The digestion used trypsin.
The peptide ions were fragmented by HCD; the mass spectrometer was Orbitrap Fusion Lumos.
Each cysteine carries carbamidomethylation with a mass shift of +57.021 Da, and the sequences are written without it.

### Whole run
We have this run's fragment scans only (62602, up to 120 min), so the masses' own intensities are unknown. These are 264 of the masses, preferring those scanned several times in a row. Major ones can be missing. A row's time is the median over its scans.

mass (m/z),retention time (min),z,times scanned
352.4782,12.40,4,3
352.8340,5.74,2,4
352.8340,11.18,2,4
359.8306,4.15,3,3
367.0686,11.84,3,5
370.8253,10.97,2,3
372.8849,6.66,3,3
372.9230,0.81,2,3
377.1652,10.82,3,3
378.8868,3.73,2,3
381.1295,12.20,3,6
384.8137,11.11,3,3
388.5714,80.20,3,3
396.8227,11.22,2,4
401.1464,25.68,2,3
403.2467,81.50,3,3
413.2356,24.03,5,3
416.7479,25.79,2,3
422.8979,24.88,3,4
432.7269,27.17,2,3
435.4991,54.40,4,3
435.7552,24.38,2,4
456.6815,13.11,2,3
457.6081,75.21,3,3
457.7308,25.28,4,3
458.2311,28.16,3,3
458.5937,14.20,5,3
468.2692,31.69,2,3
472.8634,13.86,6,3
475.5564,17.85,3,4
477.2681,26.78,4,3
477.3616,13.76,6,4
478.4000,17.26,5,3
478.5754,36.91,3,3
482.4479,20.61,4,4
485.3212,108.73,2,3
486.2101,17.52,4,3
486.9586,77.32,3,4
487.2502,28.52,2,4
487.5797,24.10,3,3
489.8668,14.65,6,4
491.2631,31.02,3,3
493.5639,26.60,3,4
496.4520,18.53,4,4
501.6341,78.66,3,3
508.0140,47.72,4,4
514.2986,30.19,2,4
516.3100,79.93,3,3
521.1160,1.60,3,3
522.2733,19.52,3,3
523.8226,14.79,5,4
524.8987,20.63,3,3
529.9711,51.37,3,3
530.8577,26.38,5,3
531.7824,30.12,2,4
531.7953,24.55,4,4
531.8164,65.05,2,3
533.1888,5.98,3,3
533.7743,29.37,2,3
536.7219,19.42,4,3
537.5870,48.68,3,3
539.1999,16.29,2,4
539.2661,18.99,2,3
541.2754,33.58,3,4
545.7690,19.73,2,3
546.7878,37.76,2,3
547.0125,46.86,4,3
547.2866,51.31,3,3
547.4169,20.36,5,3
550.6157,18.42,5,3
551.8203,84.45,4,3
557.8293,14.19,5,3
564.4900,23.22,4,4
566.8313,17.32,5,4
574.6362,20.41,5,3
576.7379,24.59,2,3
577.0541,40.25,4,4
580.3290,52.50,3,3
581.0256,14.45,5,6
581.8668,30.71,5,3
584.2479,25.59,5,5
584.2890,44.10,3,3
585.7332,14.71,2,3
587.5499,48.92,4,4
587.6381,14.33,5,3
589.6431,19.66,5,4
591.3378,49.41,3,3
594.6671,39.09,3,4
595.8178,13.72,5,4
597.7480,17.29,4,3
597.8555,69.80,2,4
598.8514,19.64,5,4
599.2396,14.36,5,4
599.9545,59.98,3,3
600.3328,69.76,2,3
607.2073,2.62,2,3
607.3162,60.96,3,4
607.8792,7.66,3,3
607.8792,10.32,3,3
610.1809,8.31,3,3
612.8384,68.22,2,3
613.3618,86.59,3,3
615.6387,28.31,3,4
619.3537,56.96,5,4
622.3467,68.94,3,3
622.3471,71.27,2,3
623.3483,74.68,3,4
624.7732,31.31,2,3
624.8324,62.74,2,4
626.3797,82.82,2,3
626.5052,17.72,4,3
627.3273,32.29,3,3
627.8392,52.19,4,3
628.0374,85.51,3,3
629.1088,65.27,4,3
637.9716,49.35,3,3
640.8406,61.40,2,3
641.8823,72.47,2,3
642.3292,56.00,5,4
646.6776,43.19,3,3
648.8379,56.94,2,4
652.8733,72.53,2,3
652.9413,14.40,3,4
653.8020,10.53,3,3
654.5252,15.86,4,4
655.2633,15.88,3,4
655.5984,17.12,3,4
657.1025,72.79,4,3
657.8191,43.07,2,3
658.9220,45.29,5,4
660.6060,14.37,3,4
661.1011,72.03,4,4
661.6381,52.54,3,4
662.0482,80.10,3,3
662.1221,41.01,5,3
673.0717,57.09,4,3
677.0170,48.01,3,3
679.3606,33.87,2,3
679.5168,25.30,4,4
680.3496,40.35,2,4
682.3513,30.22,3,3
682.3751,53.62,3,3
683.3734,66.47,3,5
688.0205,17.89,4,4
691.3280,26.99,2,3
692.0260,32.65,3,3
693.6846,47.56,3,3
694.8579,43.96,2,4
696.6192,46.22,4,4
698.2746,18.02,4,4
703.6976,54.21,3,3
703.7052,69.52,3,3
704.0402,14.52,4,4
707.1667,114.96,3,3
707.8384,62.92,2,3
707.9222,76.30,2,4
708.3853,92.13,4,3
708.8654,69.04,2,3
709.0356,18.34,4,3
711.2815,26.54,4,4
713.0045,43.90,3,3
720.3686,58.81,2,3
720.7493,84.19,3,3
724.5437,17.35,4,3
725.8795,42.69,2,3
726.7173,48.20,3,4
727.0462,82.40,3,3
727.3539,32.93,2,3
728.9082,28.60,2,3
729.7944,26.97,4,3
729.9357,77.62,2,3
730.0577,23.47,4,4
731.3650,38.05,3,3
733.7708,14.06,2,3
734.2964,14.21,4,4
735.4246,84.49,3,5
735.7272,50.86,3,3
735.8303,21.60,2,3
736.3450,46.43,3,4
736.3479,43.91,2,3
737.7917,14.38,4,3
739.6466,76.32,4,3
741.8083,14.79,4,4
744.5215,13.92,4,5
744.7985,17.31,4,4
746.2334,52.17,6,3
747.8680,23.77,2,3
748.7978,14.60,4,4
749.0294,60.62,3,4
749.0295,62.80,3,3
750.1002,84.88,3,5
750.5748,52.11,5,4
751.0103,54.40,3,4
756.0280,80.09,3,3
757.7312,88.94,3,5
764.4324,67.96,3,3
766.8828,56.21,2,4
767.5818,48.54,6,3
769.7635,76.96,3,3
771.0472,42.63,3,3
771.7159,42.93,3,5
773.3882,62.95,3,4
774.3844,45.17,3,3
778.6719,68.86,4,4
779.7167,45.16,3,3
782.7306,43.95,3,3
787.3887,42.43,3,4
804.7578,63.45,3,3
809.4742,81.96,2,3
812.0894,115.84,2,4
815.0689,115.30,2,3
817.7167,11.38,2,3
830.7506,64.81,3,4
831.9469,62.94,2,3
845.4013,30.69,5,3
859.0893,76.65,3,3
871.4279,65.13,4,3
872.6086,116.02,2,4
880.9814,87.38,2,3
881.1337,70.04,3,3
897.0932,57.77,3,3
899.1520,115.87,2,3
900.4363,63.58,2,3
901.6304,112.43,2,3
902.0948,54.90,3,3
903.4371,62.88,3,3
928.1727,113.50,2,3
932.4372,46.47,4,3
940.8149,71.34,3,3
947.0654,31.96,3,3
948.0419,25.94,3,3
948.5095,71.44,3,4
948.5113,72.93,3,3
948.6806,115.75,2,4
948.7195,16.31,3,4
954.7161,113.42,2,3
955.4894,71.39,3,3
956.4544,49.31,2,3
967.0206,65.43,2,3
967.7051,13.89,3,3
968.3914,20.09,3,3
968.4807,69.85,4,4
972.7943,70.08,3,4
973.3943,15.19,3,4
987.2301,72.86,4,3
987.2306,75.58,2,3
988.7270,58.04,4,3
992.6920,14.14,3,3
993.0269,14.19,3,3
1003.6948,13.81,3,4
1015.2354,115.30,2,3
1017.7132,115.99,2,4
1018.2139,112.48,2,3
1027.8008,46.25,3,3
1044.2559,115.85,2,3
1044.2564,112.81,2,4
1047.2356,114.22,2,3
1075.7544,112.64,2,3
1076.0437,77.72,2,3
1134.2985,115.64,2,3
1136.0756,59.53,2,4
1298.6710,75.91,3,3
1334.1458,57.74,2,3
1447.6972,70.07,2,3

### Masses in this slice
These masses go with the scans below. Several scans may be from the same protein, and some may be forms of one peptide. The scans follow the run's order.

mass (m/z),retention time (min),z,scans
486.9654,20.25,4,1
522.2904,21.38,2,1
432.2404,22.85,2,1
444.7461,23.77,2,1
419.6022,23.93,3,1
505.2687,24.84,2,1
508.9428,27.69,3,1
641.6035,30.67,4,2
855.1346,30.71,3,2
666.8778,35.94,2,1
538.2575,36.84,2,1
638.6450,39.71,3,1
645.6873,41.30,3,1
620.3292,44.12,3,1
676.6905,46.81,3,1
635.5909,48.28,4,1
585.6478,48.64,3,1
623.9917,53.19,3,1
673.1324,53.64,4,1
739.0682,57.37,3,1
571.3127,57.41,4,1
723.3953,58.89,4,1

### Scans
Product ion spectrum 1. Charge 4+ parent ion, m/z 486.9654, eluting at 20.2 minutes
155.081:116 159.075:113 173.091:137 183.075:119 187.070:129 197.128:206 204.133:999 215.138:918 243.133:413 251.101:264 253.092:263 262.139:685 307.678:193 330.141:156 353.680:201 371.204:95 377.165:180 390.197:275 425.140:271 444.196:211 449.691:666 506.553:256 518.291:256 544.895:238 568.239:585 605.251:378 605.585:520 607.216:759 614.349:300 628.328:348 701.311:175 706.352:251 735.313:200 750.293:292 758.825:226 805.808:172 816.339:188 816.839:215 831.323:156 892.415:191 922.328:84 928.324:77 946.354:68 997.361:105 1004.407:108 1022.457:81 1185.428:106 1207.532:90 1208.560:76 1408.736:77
Fragment assignments: y2+ +GK = 204.133 | y4+ +AD = 390.197 | y5+ +K = 518.291 | y7+ +GM = 706.352 | y7++ = 353.680 | y9+ +GE = 892.415 | y11+ +WE = 1207.532 | y13++ +GH = 701.311 | y14++ +D = 758.825 | y15++ +D = 816.339 | y16+++ +A = 568.239 | b2+ +IE = 243.133 | a2+ = 215.138 | internal-DDGH = 425.140 | y15++ 13C = 816.839
First choice: IEADDGHWEGEGMKADGK
Match probability: 0.99
Not ruled out: nothing close

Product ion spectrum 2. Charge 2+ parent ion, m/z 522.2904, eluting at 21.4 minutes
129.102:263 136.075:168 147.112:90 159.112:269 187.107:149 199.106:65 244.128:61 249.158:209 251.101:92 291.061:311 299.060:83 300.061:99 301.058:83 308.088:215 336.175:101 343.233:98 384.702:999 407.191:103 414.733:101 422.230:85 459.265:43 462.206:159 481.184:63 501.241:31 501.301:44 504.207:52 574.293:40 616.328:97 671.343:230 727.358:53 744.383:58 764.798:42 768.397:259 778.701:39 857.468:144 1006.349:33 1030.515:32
Fragment assignments: y1+ +K = 147.112 | y3+ +PV = 343.233 | y5+ +GT = 501.301 | y6+ +D = 616.328 | y7+ +Q = 744.383 | y8+ +L = 857.468 | b2+ +SV = 187.107 | y1-H2O+ = 129.102 | y7-NH3+ = 727.358 | a2+ = 159.112
First choice: SVLQDGTPVK
Match probability: 0.99
Not ruled out: nothing close

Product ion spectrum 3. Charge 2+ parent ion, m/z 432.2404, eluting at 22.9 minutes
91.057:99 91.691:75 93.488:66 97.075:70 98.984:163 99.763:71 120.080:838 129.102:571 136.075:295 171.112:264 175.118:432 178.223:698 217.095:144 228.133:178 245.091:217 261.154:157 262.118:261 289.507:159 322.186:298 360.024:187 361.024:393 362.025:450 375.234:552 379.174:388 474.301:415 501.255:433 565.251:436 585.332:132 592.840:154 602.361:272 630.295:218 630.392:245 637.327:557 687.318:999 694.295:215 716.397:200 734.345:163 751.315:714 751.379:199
Fragment assignments: y1+ +R = 175.118 | y3+ +SL = 375.234 | y4+ +V = 474.301 | y5+ +Q = 602.361 | y6+ +N = 716.397 | b2+ +FN = 262.118 | y5-NH3+ = 585.332 | b2-NH3+ = 245.091 | imm. F = 120.080
First choice: FNQVSLR
Match probability: 0.98
Not ruled out: nothing close

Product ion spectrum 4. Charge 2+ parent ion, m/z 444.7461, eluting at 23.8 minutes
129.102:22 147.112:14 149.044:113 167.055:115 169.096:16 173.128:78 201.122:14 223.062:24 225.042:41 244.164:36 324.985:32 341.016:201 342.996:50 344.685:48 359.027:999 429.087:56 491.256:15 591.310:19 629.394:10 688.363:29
Fragment assignments: y1+ +K = 147.112 | y2+ +P = 244.164 | y5+ +AFE = 591.310 | y6+ +P = 688.363 | y6++ = 344.685 | b2+ +TV = 201.122 | y1-H2O+ = 129.102 | a2+ = 173.128
First choice: TVPAFEPK
Match probability: 0.90
Not ruled out: nothing close

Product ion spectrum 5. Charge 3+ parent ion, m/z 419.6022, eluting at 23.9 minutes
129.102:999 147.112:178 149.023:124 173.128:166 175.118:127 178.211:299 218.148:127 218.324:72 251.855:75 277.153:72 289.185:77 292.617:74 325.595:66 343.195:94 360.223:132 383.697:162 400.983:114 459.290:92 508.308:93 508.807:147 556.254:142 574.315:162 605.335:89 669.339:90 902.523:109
Fragment assignments: y1+ +K = 147.112 | y2+ +A = 218.148 | y3+ +A = 289.185 | y4+ +A = 360.223 | y5+ +V = 459.290 | y6+ +D = 574.315 | y9+ +SIK = 902.523 | y10++ +L = 508.308 | y1-H2O+ = 129.102 | y4-NH3+ = 343.195
First choice: IKLSIKDVAAAK
Match probability: 0.99
Not ruled out: nothing close

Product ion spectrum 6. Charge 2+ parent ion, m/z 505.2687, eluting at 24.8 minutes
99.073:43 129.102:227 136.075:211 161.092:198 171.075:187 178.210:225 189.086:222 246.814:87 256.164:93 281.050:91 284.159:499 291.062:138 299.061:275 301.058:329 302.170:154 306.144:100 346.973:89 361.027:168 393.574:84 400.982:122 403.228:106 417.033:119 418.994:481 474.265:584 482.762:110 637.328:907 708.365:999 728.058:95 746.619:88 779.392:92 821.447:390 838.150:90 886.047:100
Fragment assignments: y3+ +VER = 403.228 | y4+ +A = 474.265 | y5+ +Y = 637.328 | y6+ +A = 708.365 | y7+ +L = 821.447 | b2+ +ST = 189.086 | b3+ +L = 302.170 | b2-H2O+ = 171.075 | b3-H2O+ = 284.159 | a2+ = 161.092 | internal-AYA = 306.144 | imm. Y = 136.075
First choice: STLAYAVER
Match probability: 0.99
Not ruled out: nothing close

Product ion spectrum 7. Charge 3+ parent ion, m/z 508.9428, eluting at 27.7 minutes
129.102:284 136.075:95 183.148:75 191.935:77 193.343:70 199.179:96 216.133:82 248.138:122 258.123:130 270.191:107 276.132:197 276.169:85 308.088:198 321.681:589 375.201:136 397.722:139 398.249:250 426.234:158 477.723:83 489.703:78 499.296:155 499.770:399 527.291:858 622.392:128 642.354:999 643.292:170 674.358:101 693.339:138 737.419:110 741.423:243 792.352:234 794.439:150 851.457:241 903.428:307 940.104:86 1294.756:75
Fragment assignments: y5+ = 622.392 | y6+ +D = 737.419 | y7+ +G = 794.439 | y7++ = 397.722 | y8+ +G = 851.457 | y8++ = 426.234 | y9++ +F = 499.770 | b2+ +RL = 270.191 | b3+ +Q = 398.249 | b4+ +E = 527.291 | b5+ +F = 674.358 | b8+ +GGD = 903.428 | y1-H2O+ = 129.102 | y2-H2O+ = 276.169 | a4+ = 499.296
First choice: RLQEFGGDISKFK
Match probability: 0.99
Not ruled out: nothing close

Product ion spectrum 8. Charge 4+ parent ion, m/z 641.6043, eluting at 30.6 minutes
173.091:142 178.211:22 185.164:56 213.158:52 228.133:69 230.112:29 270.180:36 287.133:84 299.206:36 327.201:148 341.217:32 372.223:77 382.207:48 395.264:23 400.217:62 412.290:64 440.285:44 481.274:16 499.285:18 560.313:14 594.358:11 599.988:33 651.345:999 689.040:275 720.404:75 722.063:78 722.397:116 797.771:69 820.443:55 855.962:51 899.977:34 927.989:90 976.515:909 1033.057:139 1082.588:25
Fragment assignments: y6+ = 560.313 | y14++ = 720.404 | y16++ +AE = 820.443 | y17++ +A = 855.962 | y18+++ +S = 599.988 | y19++ +G = 927.989 | y20++ +P = 976.515 | y20+++ = 651.345 | y21++ +L = 1033.057 | y21+++ = 689.040 | y22++ +V = 1082.588 | y22+++ = 722.063 | y25+++ +GGI = 797.771 | b2+ +TA = 173.091 | b3+ +G = 230.112 | b4+ +G = 287.133 | b5+ +I = 400.217 | b6+ +V = 499.285 | b5-H2O+ = 382.207 | b6-H2O+ = 481.274 | b7-H2O+ = 594.358 | a5+ = 372.223 | internal-IV-CO = 185.164 | internal-IV = 213.158 | internal-GGI = 228.133 | internal-GIV = 270.180 | internal-GGIV = 327.201 | y22+++ 13C = 722.397
First choice: TAGGIVLPGSAAEKPNRGEVVAVGTGR
Match probability: 0.90
Not ruled out: nothing close

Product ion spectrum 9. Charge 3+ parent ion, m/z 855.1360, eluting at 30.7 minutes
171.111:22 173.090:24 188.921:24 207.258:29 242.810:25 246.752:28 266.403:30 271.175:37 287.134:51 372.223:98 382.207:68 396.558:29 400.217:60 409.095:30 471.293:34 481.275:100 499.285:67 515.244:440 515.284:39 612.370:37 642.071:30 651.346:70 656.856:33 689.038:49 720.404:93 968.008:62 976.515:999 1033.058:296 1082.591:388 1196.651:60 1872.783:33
Same neutral mass as scan 8, at another charge and at about the same time. Recurring here: that scan's b2+, b4+, b5+, b6+, y14++, y20++, y21++ and y22++.
Fragment assignments: y14++ = 720.404 | y20++ = 976.515 | y21++ +L = 1033.058 | y22++ +V = 1082.591 | b2+ +TA = 173.090 | b4+ +GG = 287.134 | b5+ +I = 400.217 | b6+ +V = 499.285 | b7+ +L = 612.370 | y12-H2O+ = 1196.651 | y20-NH3++ = 968.008 | b5-H2O+ = 382.207 | b6-H2O+ = 481.275 | a5+ = 372.223 | a6+ = 471.293 | internal-GI = 171.111
First choice: TAGGIVLPGSAAEKPNRGEVVAVGTGR
Match probability: 0.60
Not ruled out: another sequence or form, 0.40

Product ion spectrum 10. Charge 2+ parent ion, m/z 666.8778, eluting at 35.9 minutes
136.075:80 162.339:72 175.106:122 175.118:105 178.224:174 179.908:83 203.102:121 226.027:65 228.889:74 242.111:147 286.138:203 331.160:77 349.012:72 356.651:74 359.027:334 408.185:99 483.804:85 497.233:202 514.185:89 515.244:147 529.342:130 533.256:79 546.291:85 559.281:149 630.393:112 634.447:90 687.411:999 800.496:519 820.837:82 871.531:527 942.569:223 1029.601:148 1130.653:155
Fragment assignments: y1+ +R = 175.118 | y5+ = 529.342 | y6+ +T = 630.393 | y7+ +G = 687.411 | y8+ +I = 800.496 | y9+ +A = 871.531 | y10+ +A = 942.569 | y11+ +S = 1029.601 | y12+ +T = 1130.653 | b2+ +TT = 203.102 | b6+ = 533.256 | b3-H2O+ = 286.138 | b6-H2O+ = 515.244 | a2+ = 175.106 | internal-TSAA = 331.160
First choice: TTTSAAIGTGLALR
Match probability: 0.99
Not ruled out: nothing close

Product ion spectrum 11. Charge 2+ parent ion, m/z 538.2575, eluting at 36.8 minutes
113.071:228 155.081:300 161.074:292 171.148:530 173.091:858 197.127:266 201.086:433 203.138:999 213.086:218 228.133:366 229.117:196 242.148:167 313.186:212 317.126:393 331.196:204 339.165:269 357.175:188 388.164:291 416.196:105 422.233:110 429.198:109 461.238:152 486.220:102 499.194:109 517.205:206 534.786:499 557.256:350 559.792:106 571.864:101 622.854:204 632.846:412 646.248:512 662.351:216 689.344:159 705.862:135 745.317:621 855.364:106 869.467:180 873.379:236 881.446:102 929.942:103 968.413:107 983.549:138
Fragment assignments: y2+ +IA = 203.138 | y3+ +Q = 331.196 | b3+ +GMQ = 317.126 | b4+ +A = 388.164 | b5+ +E = 517.205 | b6+ +E = 646.248 | b7+ +V = 745.317 | b8+ +Q = 873.379 | y3-H2O+ = 313.186 | b5-H2O+ = 499.194 | b8-H2O+ = 855.364 | a2+ = 161.074 | internal-EVQ-H2O = 339.165 | internal-EVQ = 357.175 | internal-AEEV = 429.198 | internal-EEVQ = 486.220
First choice: GMQAEEVQIA
Match probability: 0.99
Not ruled out: nothing close

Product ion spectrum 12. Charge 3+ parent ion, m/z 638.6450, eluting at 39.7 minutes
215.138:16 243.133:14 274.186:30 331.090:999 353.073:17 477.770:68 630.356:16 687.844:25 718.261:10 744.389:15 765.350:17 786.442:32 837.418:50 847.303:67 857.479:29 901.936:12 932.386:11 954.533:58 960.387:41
Fragment assignments: y14++ = 687.844 | y15++ +L = 744.389 | y18++ +SDI = 901.936
First choice: [Gln->pyro-Glu]-QSDILATGGVHIGGTDFDK
Match probability: 0.60
Not ruled out: another sequence or form, 0.40

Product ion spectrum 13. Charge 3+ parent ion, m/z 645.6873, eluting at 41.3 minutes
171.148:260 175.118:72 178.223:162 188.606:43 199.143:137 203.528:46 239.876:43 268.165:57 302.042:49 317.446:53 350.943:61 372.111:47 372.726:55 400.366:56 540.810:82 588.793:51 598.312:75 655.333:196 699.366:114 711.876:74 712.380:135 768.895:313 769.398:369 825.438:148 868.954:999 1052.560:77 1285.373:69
Fragment assignments: y1+ +R = 175.118 | y10++ = 598.312 | y11++ +N = 655.333 | y12++ +L = 711.876 | y13++ +N = 768.895 | y14++ +L = 825.438 | y15++ +S = 868.954 | b2+ +VV = 199.143 | b3-H2O+ = 268.165 | a2+ = 171.148 | y13++ 13C = 769.398
First choice: VVSLNLNSSGYPRPYLR
Match probability: 0.90
Not ruled out: nothing close

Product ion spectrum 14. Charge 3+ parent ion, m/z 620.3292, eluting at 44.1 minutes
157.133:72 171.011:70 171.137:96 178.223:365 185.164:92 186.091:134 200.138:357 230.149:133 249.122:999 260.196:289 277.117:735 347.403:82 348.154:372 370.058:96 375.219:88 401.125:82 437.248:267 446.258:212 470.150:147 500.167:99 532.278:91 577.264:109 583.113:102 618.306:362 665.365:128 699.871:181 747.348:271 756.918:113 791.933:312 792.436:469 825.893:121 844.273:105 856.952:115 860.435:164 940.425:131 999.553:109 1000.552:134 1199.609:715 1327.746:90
Fragment assignments: y2+ +LK = 260.196 | y3+ +D = 375.219 | y4+ +A = 446.258 | y6+ +GD = 618.306 | y7+ +E = 747.348 | y8+ +L = 860.435 | y11+ +PEL = 1199.609 | y13++ +AK = 699.871 | y15++ +AL = 791.933 | b2+ +FE = 277.117 | b3+ +A = 348.154 | b5+ +LA = 532.278 | b9+ = 999.553 | a2+ = 249.122 | internal-AK = 200.138 | y15++ 13C = 792.436 | b9+ 13C = 1000.552
First choice: FEALAKPELLEGDADLK
Match probability: 0.99
Not ruled out: nothing close

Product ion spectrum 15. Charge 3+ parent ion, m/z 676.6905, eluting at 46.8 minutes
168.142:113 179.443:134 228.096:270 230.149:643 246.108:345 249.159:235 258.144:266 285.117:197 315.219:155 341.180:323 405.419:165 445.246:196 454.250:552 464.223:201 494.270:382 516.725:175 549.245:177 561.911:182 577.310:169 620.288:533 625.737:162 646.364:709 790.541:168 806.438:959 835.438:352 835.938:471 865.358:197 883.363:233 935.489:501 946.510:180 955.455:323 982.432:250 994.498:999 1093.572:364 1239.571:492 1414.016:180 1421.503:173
Fragment assignments: y8+ = 806.438 | y10+ +GM = 994.498 | y11+ +V = 1093.572 | y16++ = 835.438 | b3+ +SGT = 246.108 | b9+ = 935.489 | b3-H2O+ = 228.096 | b4-H2O+ = 341.180 | internal-PTHQ = 464.223 | internal-PTHQI = 577.310 | y16++ 13C = 835.938
First choice: SGTLPTHQIVGMGEAFAIAK
Match probability: 0.90
Not ruled out: nothing close

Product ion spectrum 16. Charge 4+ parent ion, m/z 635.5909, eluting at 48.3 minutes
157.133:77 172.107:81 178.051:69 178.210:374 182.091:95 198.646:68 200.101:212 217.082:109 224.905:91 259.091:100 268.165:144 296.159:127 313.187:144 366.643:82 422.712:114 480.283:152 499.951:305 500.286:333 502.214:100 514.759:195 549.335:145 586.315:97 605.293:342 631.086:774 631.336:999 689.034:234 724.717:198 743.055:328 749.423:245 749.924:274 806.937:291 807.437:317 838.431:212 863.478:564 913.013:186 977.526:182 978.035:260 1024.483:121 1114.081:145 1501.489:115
Fragment assignments: y5+ = 605.293 | y8++ +LLK = 480.283 | y13++ = 749.423 | y13+++ = 499.951 | y14++ +D = 806.937 | y15++ +I = 863.478 | y16++ +V = 913.013 | y17++ +E = 977.526 | y20++ +GSE = 1114.081 | y20+++ = 743.055 | b2+ +QA = 200.101 | b3+ +I = 313.187 | b2-H2O+ = 182.091 | b3-NH3+ = 296.159 | b10-H2O+ = 1024.483 | b16-H2O++ = 838.431 | a2+ = 172.107 | prec-H2O++++ = 631.086 | prec-NH3++++ = 631.336 | internal-SE = 217.082 | internal-EE = 259.091 | y13+++ 13C = 500.286 | y13++ 13C = 749.924 | y14++ 13C = 807.437 | y17++ 13C = 978.035
First choice: QAIGSEEVIDVRPADLLKPE[Methyl]M[Oxidation]AK
Match probability: 0.35
Not ruled out: another sequence or form, 0.65

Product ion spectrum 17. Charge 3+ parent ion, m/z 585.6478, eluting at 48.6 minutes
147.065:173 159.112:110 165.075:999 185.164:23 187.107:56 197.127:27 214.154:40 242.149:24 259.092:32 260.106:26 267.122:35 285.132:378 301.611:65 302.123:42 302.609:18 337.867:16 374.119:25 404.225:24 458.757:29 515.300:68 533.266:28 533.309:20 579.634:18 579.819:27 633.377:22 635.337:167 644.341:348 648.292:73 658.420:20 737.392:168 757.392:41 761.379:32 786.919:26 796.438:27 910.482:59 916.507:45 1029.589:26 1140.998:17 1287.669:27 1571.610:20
Fragment assignments: y4+ = 404.225 | y5+ +E = 533.266 | y6+ +D = 648.292 | y7+ +I = 761.379 | y14++ = 757.392 | b2+ +QL = 242.149 | a2+ = 214.154
First choice: QLPDKAIDLIDEAASR
Match probability: 0.90
Not ruled out: nothing close

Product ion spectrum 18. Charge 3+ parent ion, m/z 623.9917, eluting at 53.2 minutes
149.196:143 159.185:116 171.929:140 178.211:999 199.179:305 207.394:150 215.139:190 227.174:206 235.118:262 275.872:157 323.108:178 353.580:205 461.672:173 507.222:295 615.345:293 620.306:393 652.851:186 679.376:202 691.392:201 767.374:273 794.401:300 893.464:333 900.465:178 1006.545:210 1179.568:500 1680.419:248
Fragment assignments: y4+ = 507.222 | y5+ +I = 620.306 | y6+ +F = 767.374 | y10+ = 1179.568 | b2+ +LL = 227.174 | b6+ = 691.392 | a2+ = 199.179
First choice: LLMPHVPTDVFIEACK
Match probability: 0.90
Not ruled out: nothing close

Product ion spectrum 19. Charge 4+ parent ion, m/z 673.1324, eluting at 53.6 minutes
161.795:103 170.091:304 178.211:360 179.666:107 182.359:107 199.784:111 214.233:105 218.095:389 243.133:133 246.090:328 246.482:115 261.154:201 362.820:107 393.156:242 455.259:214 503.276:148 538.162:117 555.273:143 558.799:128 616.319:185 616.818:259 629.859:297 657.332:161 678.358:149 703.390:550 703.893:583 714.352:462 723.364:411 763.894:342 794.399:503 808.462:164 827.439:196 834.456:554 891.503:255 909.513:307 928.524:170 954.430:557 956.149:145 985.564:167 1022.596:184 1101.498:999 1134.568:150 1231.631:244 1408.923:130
Fragment assignments: y12++ = 629.859 | y13++ +F = 703.390 | y15++ +YV = 834.456 | b8+ = 808.462 | b9+ +T = 909.513 | b9++ = 455.259 | b10+ +I = 1022.596 | b9-H2O+ = 891.503 | y13++ 13C = 703.893
First choice: ARPLVVGDTIYVFGNSGKLEALTIR
Match probability: 0.60
Not ruled out: another sequence or form, 0.40

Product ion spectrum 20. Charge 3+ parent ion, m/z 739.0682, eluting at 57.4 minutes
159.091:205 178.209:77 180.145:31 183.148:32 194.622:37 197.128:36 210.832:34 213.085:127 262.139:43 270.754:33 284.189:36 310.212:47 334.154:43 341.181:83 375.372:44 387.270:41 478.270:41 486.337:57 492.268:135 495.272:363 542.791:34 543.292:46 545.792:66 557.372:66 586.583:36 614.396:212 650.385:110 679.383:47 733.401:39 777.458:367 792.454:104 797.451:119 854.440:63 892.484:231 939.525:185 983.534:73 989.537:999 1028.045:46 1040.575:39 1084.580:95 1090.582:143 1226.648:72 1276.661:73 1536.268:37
Fragment assignments: no assignments
First choice: no reliable match

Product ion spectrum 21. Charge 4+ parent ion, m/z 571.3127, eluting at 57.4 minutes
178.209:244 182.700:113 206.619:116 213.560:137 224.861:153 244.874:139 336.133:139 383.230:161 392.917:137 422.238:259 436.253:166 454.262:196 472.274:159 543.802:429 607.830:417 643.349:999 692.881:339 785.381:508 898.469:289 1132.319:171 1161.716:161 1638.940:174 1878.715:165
Fragment assignments: y9++ = 543.802 | y10++ +Q = 607.830 | y11++ +A = 643.349 | y12++ +V = 692.881 | b7+ = 785.381 | b8+ +L = 898.469
First choice: KPELDAMLVAQSVAQQLERR
Match probability: 0.90
Not ruled out: nothing close

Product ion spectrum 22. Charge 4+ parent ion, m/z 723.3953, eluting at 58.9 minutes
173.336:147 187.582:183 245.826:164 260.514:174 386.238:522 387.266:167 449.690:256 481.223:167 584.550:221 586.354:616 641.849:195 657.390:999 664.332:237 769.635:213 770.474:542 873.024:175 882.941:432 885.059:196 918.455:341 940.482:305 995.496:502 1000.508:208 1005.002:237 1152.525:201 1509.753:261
Fragment assignments: y4+ = 386.238 | y6+ +SL = 586.354 | y7+ +A = 657.390 | y8+ +L = 770.474 | y18++ = 940.482 | b16++ = 882.941 | b17++ +A = 918.455 | b19-H2O++ = 995.496
First choice: AIAEKIEAGKAYNFEEAATLLASLPAAK
Match probability: 0.90
Not ruled out: nothing close

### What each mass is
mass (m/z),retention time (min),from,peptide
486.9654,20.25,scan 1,IEADDGHWEGEGMKADGK
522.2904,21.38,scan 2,SVLQDGTPVK
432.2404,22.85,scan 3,FNQVSLR
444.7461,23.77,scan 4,TVPAFEPK
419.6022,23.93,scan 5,IKLSIKDVAAAK
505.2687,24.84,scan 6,STLAYAVER
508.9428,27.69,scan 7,RLQEFGGDISKFK
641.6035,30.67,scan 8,TAGGIVLPGSAAEKPNRGEVVAVGTGR
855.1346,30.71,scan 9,TAGGIVLPGSAAEKPNRGEVVAVGTGR (uncertain)
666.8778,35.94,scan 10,TTTSAAIGTGLALR
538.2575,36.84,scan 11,GMQAEEVQIA
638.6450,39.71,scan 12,[Gln->pyro-Glu]-QSDILATGGVHIGGTDFDK (uncertain)
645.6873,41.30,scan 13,VVSLNLNSSGYPRPYLR
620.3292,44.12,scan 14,FEALAKPELLEGDADLK
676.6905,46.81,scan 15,SGTLPTHQIVGMGEAFAIAK
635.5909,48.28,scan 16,QAIGSEEVIDVRPADLLKPE[Methyl]M[Oxidation]AK (only a guess)
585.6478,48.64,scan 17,QLPDKAIDLIDEAASR
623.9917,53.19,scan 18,LLMPHVPTDVFIEACK
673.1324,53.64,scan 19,ARPLVVGDTIYVFGNSGKLEALTIR (uncertain)
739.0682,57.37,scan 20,unknown
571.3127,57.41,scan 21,KPELDAMLVAQSVAQQLERR
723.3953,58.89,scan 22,AIAEKIEAGKAYNFEEAATLLASLPAAK